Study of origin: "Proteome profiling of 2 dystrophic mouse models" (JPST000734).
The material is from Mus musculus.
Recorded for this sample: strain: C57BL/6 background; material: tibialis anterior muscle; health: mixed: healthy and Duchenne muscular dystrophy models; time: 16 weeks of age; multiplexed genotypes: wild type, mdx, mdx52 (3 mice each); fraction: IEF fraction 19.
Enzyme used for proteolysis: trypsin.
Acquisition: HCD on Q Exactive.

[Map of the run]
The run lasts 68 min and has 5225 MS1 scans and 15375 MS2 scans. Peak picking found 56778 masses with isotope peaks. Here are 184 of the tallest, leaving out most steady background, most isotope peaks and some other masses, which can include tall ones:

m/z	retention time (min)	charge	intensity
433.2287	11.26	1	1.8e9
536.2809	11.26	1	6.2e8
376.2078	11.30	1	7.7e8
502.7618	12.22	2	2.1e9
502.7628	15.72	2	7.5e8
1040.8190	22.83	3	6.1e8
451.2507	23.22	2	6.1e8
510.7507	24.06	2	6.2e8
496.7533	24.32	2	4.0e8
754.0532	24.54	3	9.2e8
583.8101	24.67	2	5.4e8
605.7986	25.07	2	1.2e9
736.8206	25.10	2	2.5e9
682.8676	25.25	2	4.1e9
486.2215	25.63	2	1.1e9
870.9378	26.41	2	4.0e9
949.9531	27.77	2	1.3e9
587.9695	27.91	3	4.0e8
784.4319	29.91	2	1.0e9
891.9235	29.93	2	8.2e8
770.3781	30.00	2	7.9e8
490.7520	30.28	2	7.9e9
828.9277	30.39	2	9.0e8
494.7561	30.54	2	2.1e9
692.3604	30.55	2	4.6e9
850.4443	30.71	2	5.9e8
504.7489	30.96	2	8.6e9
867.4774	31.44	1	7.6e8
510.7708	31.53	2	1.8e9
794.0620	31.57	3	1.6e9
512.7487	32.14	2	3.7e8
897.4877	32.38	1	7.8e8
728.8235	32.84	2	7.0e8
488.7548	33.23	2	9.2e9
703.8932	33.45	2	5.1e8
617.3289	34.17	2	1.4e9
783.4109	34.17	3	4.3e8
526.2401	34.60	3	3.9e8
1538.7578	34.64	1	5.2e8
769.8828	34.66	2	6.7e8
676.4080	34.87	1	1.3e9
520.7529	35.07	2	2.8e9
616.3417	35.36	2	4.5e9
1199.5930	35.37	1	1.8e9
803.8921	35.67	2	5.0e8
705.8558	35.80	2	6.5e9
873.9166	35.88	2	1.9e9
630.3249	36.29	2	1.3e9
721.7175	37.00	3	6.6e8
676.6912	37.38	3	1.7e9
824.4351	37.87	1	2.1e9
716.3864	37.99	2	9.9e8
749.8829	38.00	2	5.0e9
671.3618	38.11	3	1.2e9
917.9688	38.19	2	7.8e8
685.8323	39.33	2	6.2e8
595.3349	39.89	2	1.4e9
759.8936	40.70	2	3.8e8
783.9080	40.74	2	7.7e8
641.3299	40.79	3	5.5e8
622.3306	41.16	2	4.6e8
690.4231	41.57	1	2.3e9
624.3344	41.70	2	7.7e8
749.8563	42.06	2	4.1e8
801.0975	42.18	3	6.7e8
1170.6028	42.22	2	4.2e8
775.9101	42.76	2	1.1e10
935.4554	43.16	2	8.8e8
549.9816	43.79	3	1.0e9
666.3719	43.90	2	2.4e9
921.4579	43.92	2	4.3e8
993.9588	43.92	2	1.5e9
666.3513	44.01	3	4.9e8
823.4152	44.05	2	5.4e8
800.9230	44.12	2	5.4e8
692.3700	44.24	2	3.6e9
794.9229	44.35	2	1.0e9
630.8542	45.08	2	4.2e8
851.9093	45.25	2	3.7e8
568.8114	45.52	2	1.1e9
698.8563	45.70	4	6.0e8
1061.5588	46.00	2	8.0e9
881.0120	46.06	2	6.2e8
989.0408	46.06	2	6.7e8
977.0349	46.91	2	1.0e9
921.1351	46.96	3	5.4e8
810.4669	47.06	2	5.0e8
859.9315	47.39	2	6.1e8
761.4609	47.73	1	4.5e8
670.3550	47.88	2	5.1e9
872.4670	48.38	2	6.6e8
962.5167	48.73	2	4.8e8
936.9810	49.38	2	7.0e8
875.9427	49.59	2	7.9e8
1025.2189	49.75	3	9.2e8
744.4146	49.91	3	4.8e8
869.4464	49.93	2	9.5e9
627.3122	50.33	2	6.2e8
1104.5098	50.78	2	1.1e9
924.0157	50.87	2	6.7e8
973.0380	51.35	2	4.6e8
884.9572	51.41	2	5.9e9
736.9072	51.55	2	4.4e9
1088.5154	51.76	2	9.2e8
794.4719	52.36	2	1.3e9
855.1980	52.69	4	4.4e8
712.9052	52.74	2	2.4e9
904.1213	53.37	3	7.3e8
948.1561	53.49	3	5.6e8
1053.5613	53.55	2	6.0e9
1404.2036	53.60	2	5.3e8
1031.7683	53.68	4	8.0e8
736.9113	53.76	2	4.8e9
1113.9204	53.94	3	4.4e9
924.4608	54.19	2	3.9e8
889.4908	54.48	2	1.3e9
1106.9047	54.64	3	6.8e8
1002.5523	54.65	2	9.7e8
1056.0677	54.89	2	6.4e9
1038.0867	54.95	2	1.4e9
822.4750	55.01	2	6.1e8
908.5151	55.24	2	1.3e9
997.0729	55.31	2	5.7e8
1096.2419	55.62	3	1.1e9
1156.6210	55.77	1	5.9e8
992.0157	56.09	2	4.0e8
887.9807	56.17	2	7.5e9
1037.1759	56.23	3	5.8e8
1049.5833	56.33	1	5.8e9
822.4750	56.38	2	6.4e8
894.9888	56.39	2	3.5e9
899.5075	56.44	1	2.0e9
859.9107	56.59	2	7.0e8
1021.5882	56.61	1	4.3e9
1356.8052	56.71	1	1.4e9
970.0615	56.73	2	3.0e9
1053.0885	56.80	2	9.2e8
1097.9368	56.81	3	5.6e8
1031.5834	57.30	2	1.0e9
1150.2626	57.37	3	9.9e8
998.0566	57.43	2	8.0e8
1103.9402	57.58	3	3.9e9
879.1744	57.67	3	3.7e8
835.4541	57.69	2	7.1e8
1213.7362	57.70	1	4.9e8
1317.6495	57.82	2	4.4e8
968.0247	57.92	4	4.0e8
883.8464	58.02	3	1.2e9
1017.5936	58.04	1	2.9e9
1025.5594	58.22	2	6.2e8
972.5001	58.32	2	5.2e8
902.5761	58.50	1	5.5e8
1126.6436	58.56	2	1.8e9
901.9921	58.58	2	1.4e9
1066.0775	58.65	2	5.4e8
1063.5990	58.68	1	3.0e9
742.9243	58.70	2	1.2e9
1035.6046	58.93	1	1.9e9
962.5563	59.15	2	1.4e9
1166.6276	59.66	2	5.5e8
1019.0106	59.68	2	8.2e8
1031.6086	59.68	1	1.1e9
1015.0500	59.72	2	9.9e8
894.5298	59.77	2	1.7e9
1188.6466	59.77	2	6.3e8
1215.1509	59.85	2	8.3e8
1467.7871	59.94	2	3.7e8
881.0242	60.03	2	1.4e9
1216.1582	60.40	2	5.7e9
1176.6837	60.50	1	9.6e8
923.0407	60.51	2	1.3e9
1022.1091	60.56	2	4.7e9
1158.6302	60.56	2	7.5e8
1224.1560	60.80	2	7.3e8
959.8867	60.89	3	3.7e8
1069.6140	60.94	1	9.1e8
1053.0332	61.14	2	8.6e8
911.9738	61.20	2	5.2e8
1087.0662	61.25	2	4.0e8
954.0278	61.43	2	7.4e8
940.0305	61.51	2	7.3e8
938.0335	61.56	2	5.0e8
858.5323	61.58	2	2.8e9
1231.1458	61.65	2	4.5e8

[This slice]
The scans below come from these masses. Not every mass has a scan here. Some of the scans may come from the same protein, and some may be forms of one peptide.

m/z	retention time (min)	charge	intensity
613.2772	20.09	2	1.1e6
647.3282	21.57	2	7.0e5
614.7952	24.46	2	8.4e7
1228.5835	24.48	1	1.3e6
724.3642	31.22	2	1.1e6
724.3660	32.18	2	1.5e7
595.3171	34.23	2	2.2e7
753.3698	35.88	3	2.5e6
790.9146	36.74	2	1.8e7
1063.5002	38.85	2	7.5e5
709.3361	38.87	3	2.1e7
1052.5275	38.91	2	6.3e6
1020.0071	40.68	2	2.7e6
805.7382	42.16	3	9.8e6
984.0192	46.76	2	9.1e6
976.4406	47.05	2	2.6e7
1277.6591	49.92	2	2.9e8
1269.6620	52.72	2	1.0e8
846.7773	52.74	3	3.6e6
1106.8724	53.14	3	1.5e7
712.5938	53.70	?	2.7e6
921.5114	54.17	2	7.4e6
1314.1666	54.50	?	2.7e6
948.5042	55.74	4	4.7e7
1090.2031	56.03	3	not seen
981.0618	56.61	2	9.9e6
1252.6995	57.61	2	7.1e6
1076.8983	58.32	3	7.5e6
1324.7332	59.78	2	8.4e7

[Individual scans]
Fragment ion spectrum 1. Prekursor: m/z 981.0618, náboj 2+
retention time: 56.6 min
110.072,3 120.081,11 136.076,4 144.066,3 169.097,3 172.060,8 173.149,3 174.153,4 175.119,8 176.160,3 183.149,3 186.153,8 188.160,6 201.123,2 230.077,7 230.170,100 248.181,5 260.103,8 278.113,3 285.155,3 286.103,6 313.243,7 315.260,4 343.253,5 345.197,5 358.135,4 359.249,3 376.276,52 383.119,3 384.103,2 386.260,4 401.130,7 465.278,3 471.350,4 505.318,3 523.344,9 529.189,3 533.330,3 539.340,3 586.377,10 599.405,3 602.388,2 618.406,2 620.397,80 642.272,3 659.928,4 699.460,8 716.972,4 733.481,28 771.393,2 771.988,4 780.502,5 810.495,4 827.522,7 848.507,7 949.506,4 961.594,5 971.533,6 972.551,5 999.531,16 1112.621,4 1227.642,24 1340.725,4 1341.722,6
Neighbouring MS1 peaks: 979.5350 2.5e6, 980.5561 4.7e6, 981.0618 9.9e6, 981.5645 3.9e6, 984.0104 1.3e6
Putative peptide: (+229.16)-ANDQLK(+100.02)IDIPFK(+229.16) picked at isotope +1
How sure: strong
Fragment assignments:
120.081: imm(F)
230.077: internal ND
230.170: tag ion
358.135: internal NDQ
359.249: y(1)-NH3
376.276: y(1)
523.344: y(2)
602.388: y(3)-H2O
620.397: y(3)
733.481: y(4)
848.507: y(5)
961.594: y(6)
971.533: a(6)
999.531: b(6)
1112.621: b(7)
1227.642: b(8)
1340.725: b(9)
1341.722: b(9) isotope

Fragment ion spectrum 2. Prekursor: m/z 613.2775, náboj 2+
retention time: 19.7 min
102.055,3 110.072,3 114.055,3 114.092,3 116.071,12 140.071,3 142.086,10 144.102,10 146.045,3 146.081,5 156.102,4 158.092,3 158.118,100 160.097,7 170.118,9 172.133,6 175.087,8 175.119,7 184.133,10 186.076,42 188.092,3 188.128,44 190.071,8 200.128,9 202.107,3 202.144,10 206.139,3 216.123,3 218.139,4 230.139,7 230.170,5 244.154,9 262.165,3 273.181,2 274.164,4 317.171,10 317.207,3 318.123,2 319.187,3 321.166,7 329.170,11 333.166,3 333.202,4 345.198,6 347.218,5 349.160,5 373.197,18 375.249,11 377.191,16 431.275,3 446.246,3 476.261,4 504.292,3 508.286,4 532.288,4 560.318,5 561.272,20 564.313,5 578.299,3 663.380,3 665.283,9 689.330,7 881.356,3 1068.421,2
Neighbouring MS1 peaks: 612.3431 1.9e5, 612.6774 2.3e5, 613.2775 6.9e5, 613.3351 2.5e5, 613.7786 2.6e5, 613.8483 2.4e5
Putative peptide: (+229.16)-DTDQW(+15.99)C(+57.02)R
How sure: weak
Fragment assignments:
158.092: y(1)-NH3
175.119: y(1)
230.170: tag ion
318.123: y(2)-NH3
345.198: b(1)
446.246: b(2)
561.272: b(3)
665.283: y(4)
689.330: b(4)
881.356: y(6)

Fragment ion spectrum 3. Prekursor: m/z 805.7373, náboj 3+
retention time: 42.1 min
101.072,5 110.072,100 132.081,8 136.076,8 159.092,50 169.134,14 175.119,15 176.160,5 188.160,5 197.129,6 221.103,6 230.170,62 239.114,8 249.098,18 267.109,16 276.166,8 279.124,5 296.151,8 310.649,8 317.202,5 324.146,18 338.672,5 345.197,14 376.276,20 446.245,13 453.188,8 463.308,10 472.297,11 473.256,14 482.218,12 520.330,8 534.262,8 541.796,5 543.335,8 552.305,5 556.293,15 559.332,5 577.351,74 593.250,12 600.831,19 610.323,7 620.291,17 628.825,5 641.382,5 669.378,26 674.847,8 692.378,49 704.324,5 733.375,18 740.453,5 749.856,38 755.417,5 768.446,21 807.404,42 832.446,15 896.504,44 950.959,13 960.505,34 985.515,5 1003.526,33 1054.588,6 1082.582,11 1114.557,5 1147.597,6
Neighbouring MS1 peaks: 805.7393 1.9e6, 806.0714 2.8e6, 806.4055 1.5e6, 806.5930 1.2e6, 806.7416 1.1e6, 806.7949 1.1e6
Putative peptide: (+229.16)-DQM(+15.99)LVQWHEPVN(+0.98)DGGSK(+229.16)
How sure: very strong
Fragment assignments:
101.072: imm(Q)
110.072: imm(H)
159.092: imm(W)
169.134: internal PV-CO
197.129: internal PV
230.170: tag ion
239.114: internal HE-CO
249.098: internal HE-H2O
267.109: internal HE
296.151: internal WH-CO
317.202: a(1)
324.146: internal WH
345.197: b(1)
376.276: y(1)
453.188: internal WHE
463.308: y(2)
473.256: b(2)
520.330: y(3)
556.293: b(3)-CH4SO
577.351: y(4)
620.291: b(3)
669.378: b(4)-CH4SO
692.378: y(5)
733.375: b(4)
768.446: b(5)-CH4SO
807.404: y(6)
832.446: b(5)
896.504: b(6)-CH4SO
960.505: b(6)
985.515: y(8)-H2O
1003.526: y(8)
1082.582: b(7)-CH4SO
1114.557: y(9)-H2O

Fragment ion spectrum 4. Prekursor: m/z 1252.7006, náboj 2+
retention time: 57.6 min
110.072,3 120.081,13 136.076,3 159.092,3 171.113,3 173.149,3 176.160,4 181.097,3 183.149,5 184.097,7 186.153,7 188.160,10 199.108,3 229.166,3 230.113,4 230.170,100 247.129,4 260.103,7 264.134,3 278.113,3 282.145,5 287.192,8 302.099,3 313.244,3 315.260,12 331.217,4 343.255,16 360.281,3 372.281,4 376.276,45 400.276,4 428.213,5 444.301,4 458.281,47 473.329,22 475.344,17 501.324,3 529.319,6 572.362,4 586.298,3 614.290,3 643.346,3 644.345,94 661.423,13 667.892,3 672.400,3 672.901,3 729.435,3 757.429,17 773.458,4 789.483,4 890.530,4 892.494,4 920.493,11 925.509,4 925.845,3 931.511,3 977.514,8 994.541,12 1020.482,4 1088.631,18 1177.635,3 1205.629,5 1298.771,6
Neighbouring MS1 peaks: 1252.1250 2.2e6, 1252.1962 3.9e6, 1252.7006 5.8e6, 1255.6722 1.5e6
Putative peptide: (+229.16)-IDADIYGK(+100.02)PIPTTQWVK(+229.16) picked at isotope +1
How sure: strong
Fragment assignments:
136.076: imm(Y)
159.092: imm(W)
171.113: internal PT-CO
181.097: internal PT-H2O
199.108: internal PT
230.113: internal TQ
230.170: tag ion
302.099: internal DAD
315.260: a(1)
343.255: b(1)
376.276: y(1)
428.213: internal PTTQ
458.281: b(2)
475.344: y(2)
501.324: a(3)
529.319: b(3)
614.290: internal PTTQW
644.345: b(4)
661.423: y(3)
729.435: a(5)
757.429: b(5)
789.483: y(4)
890.530: y(5)
892.494: a(6)
920.493: b(6)
977.514: b(7)
1088.631: y(7)
1177.635: a(8)
1205.629: b(8)
1298.771: y(9)

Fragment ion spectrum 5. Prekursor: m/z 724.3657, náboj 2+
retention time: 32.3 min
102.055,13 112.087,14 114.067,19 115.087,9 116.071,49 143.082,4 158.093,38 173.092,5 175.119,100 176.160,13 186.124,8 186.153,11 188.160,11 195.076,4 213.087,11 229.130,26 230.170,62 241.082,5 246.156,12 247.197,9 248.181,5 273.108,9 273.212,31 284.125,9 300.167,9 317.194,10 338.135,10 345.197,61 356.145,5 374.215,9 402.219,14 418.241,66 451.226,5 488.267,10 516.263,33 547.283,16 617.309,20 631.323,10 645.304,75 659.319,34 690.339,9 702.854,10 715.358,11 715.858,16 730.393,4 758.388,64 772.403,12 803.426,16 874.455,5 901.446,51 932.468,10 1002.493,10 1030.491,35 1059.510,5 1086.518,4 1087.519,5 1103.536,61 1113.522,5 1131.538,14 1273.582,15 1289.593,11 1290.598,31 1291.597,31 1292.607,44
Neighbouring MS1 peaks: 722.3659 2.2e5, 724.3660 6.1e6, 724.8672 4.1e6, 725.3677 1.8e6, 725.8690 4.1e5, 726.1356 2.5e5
Putative peptide: (+229.16)-DGNELE(+14.02)ETAAR
How sure: strong
Fragment assignments:
102.055: imm(E)
112.087: imm(R-NH3)
115.087: internal AA-CO
143.082: internal AA
158.093: y(1)-NH3
173.092: internal TA
175.119: y(1)
229.130: y(2)-NH3
230.170: tag ion
246.156: y(2)
273.108: internal E(+14.02)E
300.167: y(3)-NH3
317.194: y(3)
345.197: b(1)
402.219: b(2)
418.241: y(4)
488.267: a(3)
516.263: b(3)
547.283: y(5)
617.309: a(4)
645.304: b(4)
690.339: y(6)
715.358: precursor-H2O++
715.858: precursor-NH3++
730.393: a(5)
758.388: b(5)
803.426: y(7)
901.446: b(6)
932.468: y(8)
1002.493: a(7)
1030.491: b(7)
1103.536: y(10)
1113.522: b(8)-H2O
1131.538: b(8)

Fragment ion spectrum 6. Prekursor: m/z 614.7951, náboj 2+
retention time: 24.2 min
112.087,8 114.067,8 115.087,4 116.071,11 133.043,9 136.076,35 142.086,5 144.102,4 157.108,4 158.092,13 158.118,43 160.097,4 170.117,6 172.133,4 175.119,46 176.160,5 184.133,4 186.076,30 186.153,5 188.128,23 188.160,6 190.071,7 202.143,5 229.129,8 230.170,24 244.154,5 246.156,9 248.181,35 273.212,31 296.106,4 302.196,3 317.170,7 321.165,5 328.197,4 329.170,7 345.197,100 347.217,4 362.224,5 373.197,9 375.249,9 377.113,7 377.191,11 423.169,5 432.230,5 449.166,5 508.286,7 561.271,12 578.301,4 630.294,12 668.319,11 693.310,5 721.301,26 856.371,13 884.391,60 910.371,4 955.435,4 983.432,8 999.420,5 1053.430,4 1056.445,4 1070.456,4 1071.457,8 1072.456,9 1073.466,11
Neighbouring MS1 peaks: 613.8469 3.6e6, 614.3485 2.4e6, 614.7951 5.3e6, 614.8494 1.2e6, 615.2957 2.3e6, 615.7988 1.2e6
Putative peptide: (+229.16)-N(+0.98)SEC(+57.02)YVAR
How sure: very strong
Fragment assignments:
112.087: imm(R-NH3)
133.043: imm(C(cam))
136.076: imm(Y)
157.108: y(1)-H2O
158.092: y(1)-NH3
175.119: y(1)
229.129: y(2)-NH3
230.170: tag ion
246.156: y(2)
328.197: y(3)-NH3
345.197: b(1)
377.113: internal SEC(+57.02)
423.169: internal C(+57.02)YV
432.230: b(2)
508.286: y(4)
561.271: b(3)
668.319: y(5)
693.310: a(4)
721.301: b(4)
884.391: y(7)
955.435: a(6)
983.432: b(6)

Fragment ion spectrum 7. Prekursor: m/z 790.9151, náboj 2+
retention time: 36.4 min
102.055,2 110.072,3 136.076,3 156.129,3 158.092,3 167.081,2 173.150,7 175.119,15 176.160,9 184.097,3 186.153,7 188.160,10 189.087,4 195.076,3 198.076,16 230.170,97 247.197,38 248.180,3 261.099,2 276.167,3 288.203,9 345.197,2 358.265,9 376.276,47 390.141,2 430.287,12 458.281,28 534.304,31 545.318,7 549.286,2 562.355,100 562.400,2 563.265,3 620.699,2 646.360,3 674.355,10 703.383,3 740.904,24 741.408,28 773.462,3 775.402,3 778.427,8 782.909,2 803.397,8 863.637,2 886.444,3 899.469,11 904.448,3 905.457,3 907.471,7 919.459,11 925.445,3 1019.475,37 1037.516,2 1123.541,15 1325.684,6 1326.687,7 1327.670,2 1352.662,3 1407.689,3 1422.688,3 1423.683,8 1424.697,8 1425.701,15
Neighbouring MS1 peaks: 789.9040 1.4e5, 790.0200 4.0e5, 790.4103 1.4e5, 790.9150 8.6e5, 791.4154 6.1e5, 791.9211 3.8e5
Putative peptide: (+229.16)-K(+100.02)SEETDWK(+229.16)
How sure: strong
Fragment assignments:
102.055: imm(E)
230.170: tag ion
358.265: y(1)-H2O
376.276: y(1)
430.287: a(1)
458.281: b(1)
545.318: b(2)
562.355: y(2)
646.360: a(3)
674.355: b(3)
775.402: a(4)
778.427: y(4)
803.397: b(4)
904.448: b(5)
907.471: y(5)
1019.475: b(6)
1123.541: y(7)

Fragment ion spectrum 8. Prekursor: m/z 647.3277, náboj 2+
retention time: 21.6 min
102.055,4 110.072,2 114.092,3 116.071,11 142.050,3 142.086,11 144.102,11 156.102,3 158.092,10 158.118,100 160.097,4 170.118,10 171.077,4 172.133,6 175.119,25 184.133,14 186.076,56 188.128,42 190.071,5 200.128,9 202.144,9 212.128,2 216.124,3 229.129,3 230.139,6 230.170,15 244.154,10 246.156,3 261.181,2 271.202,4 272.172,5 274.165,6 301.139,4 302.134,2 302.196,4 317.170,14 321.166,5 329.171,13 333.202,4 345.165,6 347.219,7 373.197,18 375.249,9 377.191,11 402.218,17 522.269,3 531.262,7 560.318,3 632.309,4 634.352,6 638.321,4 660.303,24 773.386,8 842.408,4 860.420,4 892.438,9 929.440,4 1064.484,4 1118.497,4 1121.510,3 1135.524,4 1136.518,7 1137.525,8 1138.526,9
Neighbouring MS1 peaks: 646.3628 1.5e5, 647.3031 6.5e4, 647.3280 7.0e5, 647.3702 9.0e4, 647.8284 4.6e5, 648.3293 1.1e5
Putative peptide: (+229.16)-GDQ(+0.98)ELSSTAR
How sure: very strong
Fragment assignments:
102.055: imm(E)
158.092: y(1)-NH3
175.119: y(1)
229.129: y(2)-NH3
230.170: tag ion
246.156: y(2)
373.197: y(7)-H2O++
402.218: b(2)
531.262: b(3)
632.309: a(4)
634.352: y(6)
638.321: precursor-H2O++
660.303: b(4)
773.386: b(5)
842.408: b(6)-H2O
860.420: b(6)
892.438: y(8)
929.440: b(7)-H2O

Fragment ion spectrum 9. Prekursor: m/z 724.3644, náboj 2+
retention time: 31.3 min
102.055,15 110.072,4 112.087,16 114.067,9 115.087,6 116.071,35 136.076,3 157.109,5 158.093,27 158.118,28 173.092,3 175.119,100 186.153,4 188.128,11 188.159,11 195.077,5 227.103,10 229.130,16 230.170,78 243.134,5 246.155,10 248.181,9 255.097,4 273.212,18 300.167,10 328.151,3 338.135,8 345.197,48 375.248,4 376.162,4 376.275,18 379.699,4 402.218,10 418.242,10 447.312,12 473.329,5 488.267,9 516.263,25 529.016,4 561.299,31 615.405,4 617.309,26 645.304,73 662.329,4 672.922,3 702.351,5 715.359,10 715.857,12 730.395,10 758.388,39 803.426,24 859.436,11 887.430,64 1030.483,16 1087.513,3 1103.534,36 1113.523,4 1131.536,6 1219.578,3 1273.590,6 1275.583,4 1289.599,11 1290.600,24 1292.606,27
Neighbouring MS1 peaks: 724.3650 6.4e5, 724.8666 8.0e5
Same precursor as scan 5. A modification may sit on another residue here, which would move the fragments between the two sites. Shared peaks include scan 5's b(5), b(7), b(8), y(1), y(2), y(4), y(7) and y(10).
Putative peptide: (+229.16)-DGNELEE(+14.02)TAAR
How sure: strong
Fragment assignments:
102.055: imm(E)
112.087: imm(R-NH3)
157.109: y(1)-H2O
158.093: y(1)-NH3
173.092: internal TA
175.119: y(1)
229.130: y(2)-NH3
230.170: tag ion
243.134: internal EL
246.155: y(2)
300.167: y(3)-NH3
345.197: b(1)
402.218: b(2)
418.242: y(4)
488.267: a(3)
516.263: b(3)
561.299: y(5)
617.309: a(4)
645.304: b(4)
715.359: precursor-H2O++
715.857: precursor-NH3++
730.395: a(5)
758.388: b(5)
803.426: y(7)
859.436: a(6)
887.430: b(6)
1030.483: b(7)
1103.534: y(10)
1113.523: b(8)-H2O
1131.536: b(8)

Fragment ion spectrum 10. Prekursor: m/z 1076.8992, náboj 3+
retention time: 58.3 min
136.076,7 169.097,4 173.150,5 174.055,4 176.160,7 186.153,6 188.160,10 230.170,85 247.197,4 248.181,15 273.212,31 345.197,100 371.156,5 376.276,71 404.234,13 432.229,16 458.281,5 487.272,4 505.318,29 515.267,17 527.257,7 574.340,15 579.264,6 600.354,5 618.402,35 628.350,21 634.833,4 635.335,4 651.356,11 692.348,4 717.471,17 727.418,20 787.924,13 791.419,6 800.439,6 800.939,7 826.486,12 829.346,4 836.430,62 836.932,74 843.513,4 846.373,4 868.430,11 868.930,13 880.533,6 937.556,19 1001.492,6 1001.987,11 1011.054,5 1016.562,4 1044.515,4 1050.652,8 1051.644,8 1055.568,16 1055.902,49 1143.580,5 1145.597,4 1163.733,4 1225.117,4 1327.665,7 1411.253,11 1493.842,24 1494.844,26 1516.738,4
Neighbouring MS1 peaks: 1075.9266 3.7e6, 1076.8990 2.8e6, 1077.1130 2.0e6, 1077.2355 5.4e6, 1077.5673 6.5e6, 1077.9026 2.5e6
Putative peptide: (+229.16)-DSM(+15.99)IVVW(+3.99)ERPASDGGSEILGYVLEK(+229.16)
How sure: moderate
Fragment assignments:
136.076: imm(Y)
230.170: tag ion
345.197: b(1)
371.156: internal PASD
376.276: y(1)
404.234: a(2)
432.229: b(2)
505.318: y(2)
515.267: b(3)-CH4SO
579.264: b(3)
618.402: y(3)
628.350: b(4)-CH4SO
692.348: b(4)
717.471: y(4)
727.418: b(5)-CH4SO
791.419: b(5)
826.486: b(6)-CH4SO
868.430: b(13)++
868.930: b(13)++ isotope
880.533: y(5)
937.556: y(6)
1016.562: b(7)-CH4SO
1055.568: precursor-CH4SO+++
1055.902: precursor-CH4SO+++ isotope
1145.597: b(8)-CH4SO
1163.733: y(8)
1493.842: y(12)
1494.844: y(12) isotope

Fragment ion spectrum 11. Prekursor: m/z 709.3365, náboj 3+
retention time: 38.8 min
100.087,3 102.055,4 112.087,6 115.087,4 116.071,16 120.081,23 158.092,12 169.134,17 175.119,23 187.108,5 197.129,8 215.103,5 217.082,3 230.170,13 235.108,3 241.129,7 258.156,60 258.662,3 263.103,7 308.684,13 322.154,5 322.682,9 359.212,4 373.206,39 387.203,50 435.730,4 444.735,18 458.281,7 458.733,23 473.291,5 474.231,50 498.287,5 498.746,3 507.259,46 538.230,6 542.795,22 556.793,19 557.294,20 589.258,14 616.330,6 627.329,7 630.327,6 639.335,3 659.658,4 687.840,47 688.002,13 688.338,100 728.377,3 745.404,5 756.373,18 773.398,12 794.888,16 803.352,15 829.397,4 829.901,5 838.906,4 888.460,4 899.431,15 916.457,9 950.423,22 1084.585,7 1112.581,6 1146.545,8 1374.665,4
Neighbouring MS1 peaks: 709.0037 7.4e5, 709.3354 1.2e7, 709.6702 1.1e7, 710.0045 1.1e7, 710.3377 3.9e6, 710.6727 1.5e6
Putative peptide: (+229.16)-EREEE(+14.02)PVFDVDSEM(+15.99)R
How sure: strong
Fragment assignments:
102.055: imm(E)
112.087: imm(R-NH3)
120.081: imm(F)
158.092: y(1)-NH3
169.134: internal PV-CO
175.119: y(1)
187.108: internal DV-CO
197.129: internal PV
215.103: internal DV
217.082: internal SE
230.170: tag ion
235.108: internal FD-CO
258.156: y(2)-CH4SO
263.103: internal FD
322.154: y(2)
322.682: b(3)++
359.212: b(1)
387.203: b(4)++
458.733: b(5)++
474.231: y(4)-CH4SO
498.287: b(2)-NH3
498.746: b(6)-NH3++
507.259: b(6)++
538.230: y(4)
556.793: b(7)++
557.294: b(7)++ isotope
589.258: y(5)-CH4SO
627.329: b(3)-NH3
630.327: b(8)++
687.840: b(9)++
688.002: precursor-CH4SO+++
745.404: a(4)
756.373: b(4)-NH3
773.398: b(4)
794.888: b(11)++
803.352: y(7)-CH4SO
829.397: b(12)-H2O++
829.901: b(12)-H2O++ isotope
888.460: a(5)
899.431: b(5)-NH3
916.457: b(5)
950.423: y(8)-CH4SO
1084.585: a(7)
1112.581: b(7)
1146.545: y(10)-CH4SO
1374.665: b(9)

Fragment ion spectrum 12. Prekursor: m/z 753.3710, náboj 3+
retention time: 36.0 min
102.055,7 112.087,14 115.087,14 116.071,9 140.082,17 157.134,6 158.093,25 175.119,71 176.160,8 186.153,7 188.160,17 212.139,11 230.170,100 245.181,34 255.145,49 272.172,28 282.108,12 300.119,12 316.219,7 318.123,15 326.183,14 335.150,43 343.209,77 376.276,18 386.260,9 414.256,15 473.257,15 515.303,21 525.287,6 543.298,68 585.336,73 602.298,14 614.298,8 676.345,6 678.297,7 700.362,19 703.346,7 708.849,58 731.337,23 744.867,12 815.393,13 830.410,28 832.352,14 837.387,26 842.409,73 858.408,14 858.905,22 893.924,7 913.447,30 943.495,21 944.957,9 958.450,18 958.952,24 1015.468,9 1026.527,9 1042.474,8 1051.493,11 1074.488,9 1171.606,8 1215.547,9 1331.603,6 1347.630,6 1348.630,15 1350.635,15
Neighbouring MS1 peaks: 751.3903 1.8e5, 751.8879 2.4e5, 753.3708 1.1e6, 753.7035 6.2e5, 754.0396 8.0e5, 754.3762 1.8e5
Putative peptide: (+229.16)-PSEPSDAITC(+57.02)RDDLEAPR
How sure: very strong
Fragment assignments:
102.055: imm(E)
112.087: imm(R-NH3)
158.093: y(1)-NH3
175.119: y(1)
230.170: tag ion
255.145: y(2)-NH3
272.172: y(2)
282.108: internal PSD-H2O
300.119: internal PSD
326.183: y(3)-NH3
343.209: y(3)
386.260: a(2)
414.256: b(2)
515.303: a(3)
525.287: b(3)-H2O
543.298: b(3)
585.336: y(5)
700.362: y(6)
708.849: y(12)++
815.393: y(7)
837.387: b(13)++
842.409: b(6)
858.408: y(15)++
858.905: y(15)++ isotope
893.924: b(14)++
913.447: b(7)
958.450: b(15)++
958.952: b(15)++ isotope
1026.527: b(8)
1215.547: y(10)-NH3

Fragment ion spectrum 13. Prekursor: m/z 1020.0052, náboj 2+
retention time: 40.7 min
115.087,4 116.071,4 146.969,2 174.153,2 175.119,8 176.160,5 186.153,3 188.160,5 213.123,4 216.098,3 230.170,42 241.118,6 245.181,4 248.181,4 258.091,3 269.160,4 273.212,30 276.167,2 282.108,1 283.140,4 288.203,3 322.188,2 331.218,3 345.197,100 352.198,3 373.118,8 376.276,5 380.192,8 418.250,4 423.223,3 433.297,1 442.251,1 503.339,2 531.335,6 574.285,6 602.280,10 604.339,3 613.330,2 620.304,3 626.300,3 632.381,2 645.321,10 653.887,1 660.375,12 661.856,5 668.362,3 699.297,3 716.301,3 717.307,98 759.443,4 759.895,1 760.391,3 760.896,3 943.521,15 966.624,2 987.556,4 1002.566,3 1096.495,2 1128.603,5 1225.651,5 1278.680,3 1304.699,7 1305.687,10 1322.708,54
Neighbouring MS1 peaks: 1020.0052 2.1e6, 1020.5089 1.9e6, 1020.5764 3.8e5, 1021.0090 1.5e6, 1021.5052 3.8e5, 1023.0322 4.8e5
Putative peptide: (+229.16)-DPC(+57.02)DPPGQPE(+14.02)VTNITR
How sure: strong
Fragment assignments:
175.119: y(1)
213.123: internal PE(+14.02)-CO
216.098: internal TN
230.170: tag ion
241.118: internal PE(+14.02)
258.091: internal PC(+57.02)
276.167: y(2)
283.140: internal PGQ
345.197: b(1)
373.118: internal PC(+57.02)D
380.192: internal PPGQ
442.251: b(2)
574.285: a(3)
602.280: b(3)
604.339: y(5)
613.330: y(11)++
620.304: internal PPGQPE(+14.02)
661.856: y(12)++
668.362: internal PE(+14.02)VTNI
699.297: b(4)-H2O
717.307: b(4)
943.521: y(8)
1096.495: b(8)
1128.603: y(10)
1225.651: y(11)
1304.699: y(12)-H2O
1305.687: y(12)-NH3
1322.708: y(12)

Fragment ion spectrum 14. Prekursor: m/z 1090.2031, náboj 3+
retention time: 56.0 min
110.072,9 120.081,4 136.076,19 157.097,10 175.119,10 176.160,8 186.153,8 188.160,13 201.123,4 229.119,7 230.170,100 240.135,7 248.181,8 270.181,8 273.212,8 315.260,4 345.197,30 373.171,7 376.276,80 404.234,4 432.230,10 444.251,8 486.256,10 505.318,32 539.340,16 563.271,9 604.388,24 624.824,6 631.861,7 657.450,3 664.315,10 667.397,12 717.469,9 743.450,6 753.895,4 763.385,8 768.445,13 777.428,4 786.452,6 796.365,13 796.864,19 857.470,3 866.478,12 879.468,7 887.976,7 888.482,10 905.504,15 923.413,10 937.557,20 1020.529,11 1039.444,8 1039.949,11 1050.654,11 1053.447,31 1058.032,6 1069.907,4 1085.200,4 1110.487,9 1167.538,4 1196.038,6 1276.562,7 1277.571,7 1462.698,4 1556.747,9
Putative peptide: (+229.16)-DSMTVC(+57.02)WNRPDSD(-18.01)GGSEIIGYIVEK(+229.16)
How sure: weak
Also possible: (+229.16)-DSMTVC(+57.02)WNRPDS(-18.01)DGGSEIIGYIVEK(+229.16), very weak; (+229.16)-DSMTVC(+57.02)WNRPDSDGGS(-18.01)EIIGYIVEK(+229.16), very weak; (+229.16)-DSMTVC(+57.02)WNRPDSDGGSE(-18.01)IIGYIVEK(+229.16), very weak
Fragment assignments, taking the likeliest candidate:
136.076: imm(Y)
201.123: internal TV
229.119: internal VE
230.170: tag ion
345.197: b(1)
376.276: y(1)
404.234: a(2)
432.230: b(2)
505.318: y(2)
563.271: b(3)
604.388: y(3)
664.315: b(4)
717.469: y(4)
763.385: b(5)
796.365: b(11)++
796.864: b(11)++ isotope
923.413: b(6)
937.557: y(6)
1053.447: b(17)++
1276.562: b(21)++
1462.698: y(24)++

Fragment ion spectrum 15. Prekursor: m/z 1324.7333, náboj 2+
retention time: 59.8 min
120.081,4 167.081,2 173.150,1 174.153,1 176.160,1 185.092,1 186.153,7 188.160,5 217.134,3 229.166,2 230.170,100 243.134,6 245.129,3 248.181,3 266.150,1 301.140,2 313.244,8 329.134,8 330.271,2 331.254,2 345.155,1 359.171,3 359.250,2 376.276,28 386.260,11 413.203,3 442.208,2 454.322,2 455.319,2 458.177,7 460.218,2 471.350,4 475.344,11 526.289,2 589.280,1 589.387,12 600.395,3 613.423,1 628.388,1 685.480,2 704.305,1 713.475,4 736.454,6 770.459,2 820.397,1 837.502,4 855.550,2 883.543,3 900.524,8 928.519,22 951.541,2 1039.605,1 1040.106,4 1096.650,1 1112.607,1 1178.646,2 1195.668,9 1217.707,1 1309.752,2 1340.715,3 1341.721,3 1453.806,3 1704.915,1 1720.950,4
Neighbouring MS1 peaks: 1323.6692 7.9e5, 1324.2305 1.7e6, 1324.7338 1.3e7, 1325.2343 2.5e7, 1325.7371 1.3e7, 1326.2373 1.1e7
Putative peptide: (+229.16)-DIEIK(+100.02)PSVELPFNTFNVK(+229.16)
How sure: strong
Fragment assignments:
120.081: imm(F)
230.170: tag ion
359.171: internal PFN
359.250: y(1)-NH3
376.276: y(1)
413.203: internal K(+100.02)PS
460.218: internal PFNT
475.344: y(2)
526.289: internal IK(+100.02)PS
589.387: y(3)
736.454: y(4)
837.502: y(5)
900.524: a(5)
928.519: b(5)
951.541: y(6)
1112.607: b(7)
1178.646: y(8)-NH3
1195.668: y(8)
1340.715: b(9)
1341.721: b(9) isotope
1453.806: b(10)
1720.950: y(13)

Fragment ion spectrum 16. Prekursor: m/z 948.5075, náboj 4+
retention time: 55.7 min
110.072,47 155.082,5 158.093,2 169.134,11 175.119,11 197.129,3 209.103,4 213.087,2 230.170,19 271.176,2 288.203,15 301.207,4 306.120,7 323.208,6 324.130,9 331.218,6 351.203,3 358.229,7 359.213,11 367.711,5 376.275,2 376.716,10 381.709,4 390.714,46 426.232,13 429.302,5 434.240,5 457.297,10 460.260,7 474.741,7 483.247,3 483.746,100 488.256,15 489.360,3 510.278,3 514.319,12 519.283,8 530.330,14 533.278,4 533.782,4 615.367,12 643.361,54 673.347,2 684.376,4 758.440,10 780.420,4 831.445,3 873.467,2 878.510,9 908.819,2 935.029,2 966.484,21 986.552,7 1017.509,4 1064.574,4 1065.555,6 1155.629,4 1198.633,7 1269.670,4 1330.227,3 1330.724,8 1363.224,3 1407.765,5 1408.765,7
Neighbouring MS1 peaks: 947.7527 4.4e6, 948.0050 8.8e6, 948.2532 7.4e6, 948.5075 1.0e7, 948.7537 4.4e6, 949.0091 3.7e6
Putative peptide: (+229.16)-AGVGEHADVP(+15.99)GPVMVEEK(+229.16)LEAPDIDLDLELR picked at isotope +3
How sure: weak
Also possible: (+229.16)-AGVGEHADVPGPVM(+15.99)VEEK(+229.16)LEAPDIDLDLELR picked at isotope +3, very weak
Fragment assignments, taking the likeliest candidate:
110.072: imm(H)
155.082: internal GP
158.093: y(1)-NH3
169.134: internal PV-CO
175.119: y(1)
197.129: internal PV
209.103: internal HA
213.087: internal PD
230.170: tag ion
271.176: y(2)-NH3
288.203: y(2)
301.207: b(1)
306.120: internal GEH-H2O
324.130: internal GEH
358.229: b(2)
381.709: b(6)-H2O++
390.714: b(6)++
426.232: b(7)++
429.302: a(3)
457.297: b(3)
474.741: b(8)-H2O++
483.746: b(8)++
514.319: b(4)
530.330: y(4)
533.278: b(9)++
533.782: b(9)++ isotope
615.367: a(5)
643.361: b(5)
758.440: y(6)
780.420: b(6)
873.467: y(7)
935.029: y(14)++
966.484: b(8)
986.552: y(8)
1065.555: b(9)
1198.633: y(10)
1269.670: y(11)

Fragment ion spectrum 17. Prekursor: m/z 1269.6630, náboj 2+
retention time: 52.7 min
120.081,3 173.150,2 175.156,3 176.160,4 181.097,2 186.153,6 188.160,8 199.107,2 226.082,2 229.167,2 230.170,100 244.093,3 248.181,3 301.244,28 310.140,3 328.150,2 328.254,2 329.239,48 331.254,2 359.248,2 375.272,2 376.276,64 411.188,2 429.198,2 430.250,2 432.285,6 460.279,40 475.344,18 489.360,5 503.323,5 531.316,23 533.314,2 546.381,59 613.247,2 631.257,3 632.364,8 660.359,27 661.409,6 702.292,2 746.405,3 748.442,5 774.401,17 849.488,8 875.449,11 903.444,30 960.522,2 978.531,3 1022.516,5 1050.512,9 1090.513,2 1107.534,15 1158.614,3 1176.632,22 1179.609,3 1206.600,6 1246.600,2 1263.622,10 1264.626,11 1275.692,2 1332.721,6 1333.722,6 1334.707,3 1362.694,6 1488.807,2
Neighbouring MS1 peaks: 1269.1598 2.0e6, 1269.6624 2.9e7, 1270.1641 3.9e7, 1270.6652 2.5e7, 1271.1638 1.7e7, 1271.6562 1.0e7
Putative peptide: (+229.16)-VMAENEFGVGVPTETSDAVK(+229.16)
How sure: very strong
Fragment assignments:
120.081: imm(F)
181.097: internal PT-H2O
199.107: internal PT
226.082: internal EN-H2O
230.170: tag ion
244.093: internal EN
301.244: a(1)
310.140: internal PTE-H2O
328.150: internal PTE
329.239: b(1)
359.248: y(1)-NH3
376.276: y(1)
429.198: internal PTET
432.285: a(2)
460.279: b(2)
475.344: y(2)
503.323: a(3)
531.316: b(3)
546.381: y(3)
631.257: internal PTETSD
632.364: a(4)
660.359: b(4)
661.409: y(4)
746.405: a(5)
748.442: y(5)
774.401: b(5)
849.488: y(6)
875.449: a(6)
903.444: b(6)
960.522: y(7)-H2O
978.531: y(7)
1022.516: a(7)
1050.512: b(7)
1090.513: b(8)-NH3
1107.534: b(8)
1158.614: y(9)-H2O
1176.632: y(9)
1206.600: b(9)
1246.600: b(10)-NH3
1263.622: b(10)
1264.626: b(10) isotope
1275.692: y(10)
1332.721: y(11)
1333.722: y(11) isotope
1362.694: b(11)
1488.807: y(13)

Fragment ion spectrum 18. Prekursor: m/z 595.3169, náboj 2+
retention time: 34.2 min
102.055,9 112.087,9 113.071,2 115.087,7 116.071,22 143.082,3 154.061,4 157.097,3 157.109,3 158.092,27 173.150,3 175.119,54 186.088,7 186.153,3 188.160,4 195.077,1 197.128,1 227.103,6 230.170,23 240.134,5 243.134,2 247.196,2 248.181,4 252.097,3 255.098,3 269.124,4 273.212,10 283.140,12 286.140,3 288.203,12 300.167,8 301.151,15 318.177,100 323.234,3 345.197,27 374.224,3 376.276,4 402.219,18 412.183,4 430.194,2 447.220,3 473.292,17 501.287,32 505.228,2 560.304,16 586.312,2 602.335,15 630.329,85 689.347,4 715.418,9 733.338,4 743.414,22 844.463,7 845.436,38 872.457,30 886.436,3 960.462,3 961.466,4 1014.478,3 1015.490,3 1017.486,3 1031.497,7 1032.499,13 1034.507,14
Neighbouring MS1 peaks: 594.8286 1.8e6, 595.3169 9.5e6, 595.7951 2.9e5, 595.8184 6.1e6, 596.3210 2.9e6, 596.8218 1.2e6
Putative peptide: (+229.16)-DGVEIEE(+14.02)R
How sure: strong
Fragment assignments:
102.055: imm(E)
112.087: imm(R-NH3)
157.097: internal GV
157.109: y(1)-H2O
158.092: y(1)-NH3
175.119: y(1)
230.170: tag ion
243.134: internal EI
286.140: internal GVE
300.167: y(2)-H2O
301.151: y(2)-NH3
318.177: y(2)
345.197: b(1)
374.224: a(2)
402.219: b(2)
430.194: y(3)-NH3
447.220: y(3)
473.292: a(3)
501.287: b(3)
560.304: y(4)
586.312: precursor-H2O++
602.335: a(4)
630.329: b(4)
689.347: y(5)
715.418: a(5)
743.414: b(5)
844.463: a(6)
845.436: y(7)
872.457: b(6)

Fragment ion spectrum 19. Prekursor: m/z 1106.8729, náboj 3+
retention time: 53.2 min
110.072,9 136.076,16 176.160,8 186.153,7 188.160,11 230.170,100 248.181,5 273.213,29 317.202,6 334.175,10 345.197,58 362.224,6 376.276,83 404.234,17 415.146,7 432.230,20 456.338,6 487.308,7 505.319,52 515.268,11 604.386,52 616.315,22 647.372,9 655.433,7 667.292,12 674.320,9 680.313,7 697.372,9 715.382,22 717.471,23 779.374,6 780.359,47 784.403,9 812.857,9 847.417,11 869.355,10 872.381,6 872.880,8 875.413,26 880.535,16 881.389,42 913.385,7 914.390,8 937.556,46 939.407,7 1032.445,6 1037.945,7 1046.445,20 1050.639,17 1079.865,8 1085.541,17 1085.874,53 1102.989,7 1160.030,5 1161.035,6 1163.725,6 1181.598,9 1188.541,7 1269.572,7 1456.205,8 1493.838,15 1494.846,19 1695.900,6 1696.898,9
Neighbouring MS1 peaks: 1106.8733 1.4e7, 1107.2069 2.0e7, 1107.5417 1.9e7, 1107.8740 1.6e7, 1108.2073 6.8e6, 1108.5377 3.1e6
Putative peptide: (+229.16)-DSM(+15.99)TVC(+57.02)W(+15.99)NRPDSDGGSEIIGYIVEK(+229.16)
How sure: weak
Also possible: (+229.16)-DSM(+15.99)TVC(+57.02)WNRP(+15.99)DSDGGSEIIGYIVEK(+229.16), very weak
Fragment assignments, taking the likeliest candidate:
136.076: imm(Y)
230.170: tag ion
317.202: a(1)
334.175: internal IGY
345.197: b(1)
376.276: y(1)
404.234: a(2)
415.146: internal PDSD
432.230: b(2)
487.308: y(2)-H2O
505.319: y(2)
515.268: b(3)-CH4SO
604.386: y(3)
616.315: b(4)-CH4SO
680.313: b(4)
715.382: b(5)-CH4SO
717.471: y(4)
779.374: b(5)
875.413: b(6)-CH4SO
880.535: y(5)
913.385: b(13)++
937.556: y(6)
939.407: b(6)
1050.639: y(7)
1085.541: precursor-CH4SO+++
1085.874: precursor-CH4SO+++ isotope
1163.725: y(8)
1181.598: y(19)-H2O++
1493.838: y(12)
1494.846: y(12) isotope
1695.900: y(14)
1696.898: y(14) isotope

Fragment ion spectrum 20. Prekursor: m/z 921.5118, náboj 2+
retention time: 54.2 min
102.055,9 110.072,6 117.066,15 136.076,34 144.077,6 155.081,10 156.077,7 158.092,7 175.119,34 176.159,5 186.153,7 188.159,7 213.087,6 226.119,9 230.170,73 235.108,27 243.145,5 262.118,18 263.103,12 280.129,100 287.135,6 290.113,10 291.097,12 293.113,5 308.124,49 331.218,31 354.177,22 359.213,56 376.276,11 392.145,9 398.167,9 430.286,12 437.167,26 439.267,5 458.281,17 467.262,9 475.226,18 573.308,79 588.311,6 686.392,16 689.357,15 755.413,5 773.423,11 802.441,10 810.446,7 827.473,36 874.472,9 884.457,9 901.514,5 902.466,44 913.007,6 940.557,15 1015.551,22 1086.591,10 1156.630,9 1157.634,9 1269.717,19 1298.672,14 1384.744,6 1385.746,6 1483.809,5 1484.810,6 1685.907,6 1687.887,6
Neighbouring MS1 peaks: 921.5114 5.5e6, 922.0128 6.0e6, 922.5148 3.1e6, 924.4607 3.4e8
Putative peptide: (+229.16)-EVDLSEIPGAQISVR
How sure: very strong
Fragment assignments:
102.055: imm(E)
155.081: internal PG
158.092: y(1)-NH3
175.119: y(1)
226.119: internal PGA
230.170: tag ion
331.218: a(1)
354.177: internal PGAQ
359.213: b(1)
430.286: a(2)
458.281: b(2)
467.262: internal PGAQI
573.308: b(3)
686.392: b(4)
755.413: b(5)-H2O
773.423: b(5)
810.446: y(8)-NH3
827.473: y(8)
874.472: a(6)
884.457: b(6)-H2O
902.466: b(6)
913.007: precursor-NH3++
940.557: y(9)
1015.551: b(7)
1156.630: y(11)
1157.634: y(11) isotope
1269.717: y(12)
1384.744: y(13)
1385.746: y(13) isotope
1483.809: y(14)
1484.810: y(14) isotope

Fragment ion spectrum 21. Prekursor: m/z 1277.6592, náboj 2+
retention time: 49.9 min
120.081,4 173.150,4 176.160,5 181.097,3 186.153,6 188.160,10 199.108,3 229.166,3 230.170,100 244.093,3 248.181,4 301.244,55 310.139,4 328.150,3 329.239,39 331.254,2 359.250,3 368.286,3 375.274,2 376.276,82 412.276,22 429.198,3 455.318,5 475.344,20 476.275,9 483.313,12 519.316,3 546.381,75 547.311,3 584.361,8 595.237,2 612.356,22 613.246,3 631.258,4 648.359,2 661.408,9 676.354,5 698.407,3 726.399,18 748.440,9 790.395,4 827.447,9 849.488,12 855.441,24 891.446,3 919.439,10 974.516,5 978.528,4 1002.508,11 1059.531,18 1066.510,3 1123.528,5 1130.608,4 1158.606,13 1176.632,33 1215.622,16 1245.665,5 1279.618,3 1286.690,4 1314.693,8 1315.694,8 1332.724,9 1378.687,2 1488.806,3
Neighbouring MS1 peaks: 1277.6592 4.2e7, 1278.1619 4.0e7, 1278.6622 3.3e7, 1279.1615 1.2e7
Against scan 17, the neutral mass is about 15.99 Da heavier. Shared peaks include that scan's y(3), y(4), y(5), y(6), y(7), y(9), y(11) and y(13). Shifted by that mass: scan 17's b(2) to 476.275, b(3) to 547.311, b(4) to 676.354, b(5) to 790.395, b(6) to 919.439.
Putative peptide: (+229.16)-VM(+15.99)AENEFGVGVPTETSDAVK(+229.16)
How sure: very strong
Fragment assignments:
120.081: imm(F)
181.097: internal PT-H2O
199.108: internal PT
230.170: tag ion
244.093: internal EN
301.244: a(1)
310.139: internal PTE-H2O
328.150: internal PTE
329.239: b(1)
359.250: y(1)-NH3
376.276: y(1)
412.276: b(2)-CH4SO
429.198: internal PTET
475.344: y(2)
476.275: b(2)
483.313: b(3)-CH4SO
519.316: a(3)
546.381: y(3)
547.311: b(3)
612.356: b(4)-CH4SO
631.258: internal PTETSD
648.359: a(4)
661.408: y(4)
676.354: b(4)
726.399: b(5)-CH4SO
748.440: y(5)
790.395: b(5)
849.488: y(6)
855.441: b(6)-CH4SO
891.446: a(6)
919.439: b(6)
978.528: y(7)
1002.508: b(7)-CH4SO
1059.531: b(8)-CH4SO
1066.510: b(7)
1123.528: b(8)
1158.606: b(9)-CH4SO
1176.632: y(9)
1215.622: b(10)-CH4SO
1245.665: precursor-CH4SO++
1279.618: b(10)
1314.693: b(11)-CH4SO
1315.694: y(11)-NH3
1332.724: y(11)
1378.687: b(11)
1488.806: y(13)

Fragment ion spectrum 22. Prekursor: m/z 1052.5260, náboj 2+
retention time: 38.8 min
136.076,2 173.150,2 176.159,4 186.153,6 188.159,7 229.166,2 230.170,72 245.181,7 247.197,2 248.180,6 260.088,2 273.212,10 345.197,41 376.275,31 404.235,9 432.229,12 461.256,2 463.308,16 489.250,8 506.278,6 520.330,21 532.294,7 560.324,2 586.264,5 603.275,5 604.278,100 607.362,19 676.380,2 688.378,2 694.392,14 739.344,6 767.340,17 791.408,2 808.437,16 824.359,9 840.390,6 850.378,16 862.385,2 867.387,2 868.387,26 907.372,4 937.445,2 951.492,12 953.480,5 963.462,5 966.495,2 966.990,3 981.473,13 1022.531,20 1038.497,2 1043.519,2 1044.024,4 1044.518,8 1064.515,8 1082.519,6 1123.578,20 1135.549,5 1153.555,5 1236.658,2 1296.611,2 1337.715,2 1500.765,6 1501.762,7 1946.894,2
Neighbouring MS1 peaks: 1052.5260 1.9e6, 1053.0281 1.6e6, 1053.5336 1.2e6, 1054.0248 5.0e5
Putative peptide: (+229.16)-DSGDYTITAE(+14.02)NSSGSK(+229.16)
How sure: strong
Fragment assignments:
136.076: imm(Y)
230.170: tag ion
260.088: internal SGD
345.197: b(1)
376.275: y(1)
404.235: a(2)
432.229: b(2)
461.256: a(3)
463.308: y(2)
489.250: b(3)
520.330: y(3)
586.264: b(4)-H2O
604.278: b(4)
607.362: y(4)
676.380: y(5)-H2O
694.392: y(5)
739.344: a(5)
767.340: b(5)
791.408: y(6)-NH3
808.437: y(6)
840.390: a(6)
850.378: b(6)-H2O
868.387: b(6)
951.492: y(7)
953.480: a(7)
963.462: b(7)-H2O
981.473: b(7)
1022.531: y(8)
1043.519: precursor-H2O++
1044.024: precursor-H2O++ isotope
1044.518: precursor-H2O++ 2nd isotope
1064.515: b(8)-H2O
1082.519: b(8)
1123.578: y(9)
1135.549: b(9)-H2O
1153.555: b(9)
1236.658: y(10)
1296.611: b(10)
1337.715: y(11)
1500.765: y(12)
1501.762: y(12) isotope

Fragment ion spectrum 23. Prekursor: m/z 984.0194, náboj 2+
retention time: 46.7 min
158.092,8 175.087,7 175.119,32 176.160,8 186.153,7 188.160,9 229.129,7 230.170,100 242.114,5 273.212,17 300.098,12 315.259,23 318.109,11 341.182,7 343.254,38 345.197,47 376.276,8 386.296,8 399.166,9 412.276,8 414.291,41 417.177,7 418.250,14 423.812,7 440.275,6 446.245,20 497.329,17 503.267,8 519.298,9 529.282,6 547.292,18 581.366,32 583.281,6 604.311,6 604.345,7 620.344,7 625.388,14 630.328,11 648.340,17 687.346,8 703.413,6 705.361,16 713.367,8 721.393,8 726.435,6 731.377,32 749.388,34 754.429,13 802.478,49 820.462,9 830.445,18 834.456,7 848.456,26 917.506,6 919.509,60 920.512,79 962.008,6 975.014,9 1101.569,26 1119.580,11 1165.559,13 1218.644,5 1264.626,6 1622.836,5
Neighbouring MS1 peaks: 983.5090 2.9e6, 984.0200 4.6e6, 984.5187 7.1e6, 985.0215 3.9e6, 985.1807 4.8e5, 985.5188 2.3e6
Putative peptide: (+229.16)-DTTTTVW(+15.99)DVVSATVAR
How sure: strong
Fragment assignments:
158.092: y(1)-NH3
175.119: y(1)
229.129: y(2)-NH3
230.170: tag ion
318.109: internal W(+15.99)D
345.197: b(1)
417.177: internal VW(+15.99)D
418.250: a(2)
446.245: b(2)
519.298: a(3)
529.282: b(3)-H2O
547.292: b(3)
604.345: y(6)
620.344: a(4)
630.328: b(4)-H2O
648.340: b(4)
703.413: y(7)
721.393: a(5)
731.377: b(5)-H2O
749.388: b(5)
802.478: y(8)
820.462: a(6)
830.445: b(6)-H2O
848.456: b(6)
917.506: y(9)
975.014: precursor-H2O++
1101.569: y(10)-H2O
1119.580: y(10)
1165.559: b(8)
1218.644: y(11)
1264.626: b(9)

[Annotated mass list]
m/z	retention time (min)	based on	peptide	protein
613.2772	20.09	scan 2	(+229.16)-DTDQW(+15.99)C(+57.02)R (only a guess)	Ttn, if the peptide is right
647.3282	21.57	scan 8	(+229.16)-GDQ(+0.98)ELSSTAR	Ttn
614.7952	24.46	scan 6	(+229.16)-N(+0.98)SEC(+57.02)YVAR	Ttn
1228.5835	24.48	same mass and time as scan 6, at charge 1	(+229.16)-N(+0.98)SEC(+57.02)YVAR	Ttn
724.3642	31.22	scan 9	(+229.16)-DGNELEE(+14.02)TAAR	Ttn
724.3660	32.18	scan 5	(+229.16)-DGNELE(+14.02)ETAAR	Ttn
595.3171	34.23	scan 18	(+229.16)-DGVEIEE(+14.02)R	Ttn
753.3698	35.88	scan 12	(+229.16)-PSEPSDAITC(+57.02)RDDLEAPR	Ttn
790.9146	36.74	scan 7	(+229.16)-K(+100.02)SEETDWK(+229.16)	Ttn
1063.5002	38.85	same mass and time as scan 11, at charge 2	(+229.16)-EREEE(+14.02)PVFDVDSEM(+15.99)R	Ttn
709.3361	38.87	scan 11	(+229.16)-EREEE(+14.02)PVFDVDSEM(+15.99)R	Ttn
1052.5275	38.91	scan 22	(+229.16)-DSGDYTITAE(+14.02)NSSGSK(+229.16)	Ttn
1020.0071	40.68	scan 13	(+229.16)-DPC(+57.02)DPPGQPE(+14.02)VTNITR	Ttn
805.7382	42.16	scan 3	(+229.16)-DQM(+15.99)LVQWHEPVN(+0.98)DGGSK(+229.16)	Ttn
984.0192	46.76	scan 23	(+229.16)-DTTTTVW(+15.99)DVVSATVAR	Ttn
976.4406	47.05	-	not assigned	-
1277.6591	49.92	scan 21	(+229.16)-VM(+15.99)AENEFGVGVPTETSDAVK(+229.16)	Ttn
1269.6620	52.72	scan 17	(+229.16)-VMAENEFGVGVPTETSDAVK(+229.16)	Ttn
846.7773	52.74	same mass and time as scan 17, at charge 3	(+229.16)-VMAENEFGVGVPTETSDAVK(+229.16)	Ttn
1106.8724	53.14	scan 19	(+229.16)-DSM(+15.99)TVC(+57.02)W(+15.99)NRPDSDGGSEIIGYIVEK(+229.16) (uncertain)	Ttn, if the peptide is right
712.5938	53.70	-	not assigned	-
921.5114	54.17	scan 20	(+229.16)-EVDLSEIPGAQISVR	Ttn
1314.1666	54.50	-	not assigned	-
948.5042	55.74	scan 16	(+229.16)-AGVGEHADVP(+15.99)GPVMVEEK(+229.16)LEAPDIDLDLELR picked at isotope +3 (site uncertain)	Ttn
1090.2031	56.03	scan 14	(+229.16)-DSMTVC(+57.02)WNRPDSD(-18.01)GGSEIIGYIVEK(+229.16) (site uncertain)	Ttn
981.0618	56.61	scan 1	(+229.16)-ANDQLK(+100.02)IDIPFK(+229.16) picked at isotope +1	Ttn
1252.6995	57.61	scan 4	(+229.16)-IDADIYGK(+100.02)PIPTTQWVK(+229.16) picked at isotope +1	Ttn
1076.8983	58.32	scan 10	(+229.16)-DSM(+15.99)IVVW(+3.99)ERPASDGGSEILGYVLEK(+229.16) (uncertain)	Ttn, if the peptide is right
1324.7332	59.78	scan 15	(+229.16)-DIEIK(+100.02)PSVELPFNTFNVK(+229.16)	Ttn

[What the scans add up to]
- Scans 1, 3, 4, 5, 6, 7, 8, 9, 11, 12, 13, 14, 15, 16, 17, 18, 20, 21, 22 and 23: 18 peptides of Titin (Ttn, A2ASS6). These scans cover residues 21151-21166, 23232-23249, 24352-24378, 24708-24738, 25153-25168, 25300-25307, 25622-25646, 25978-25997, 26308-26324, 26533-26543, 27179-27208, 27472-27487, 27615-27622, 27913-27920, 27968-27982 and 29351-29365 of its 35213 residues. Scans 2, 10 and 19 may belong here too.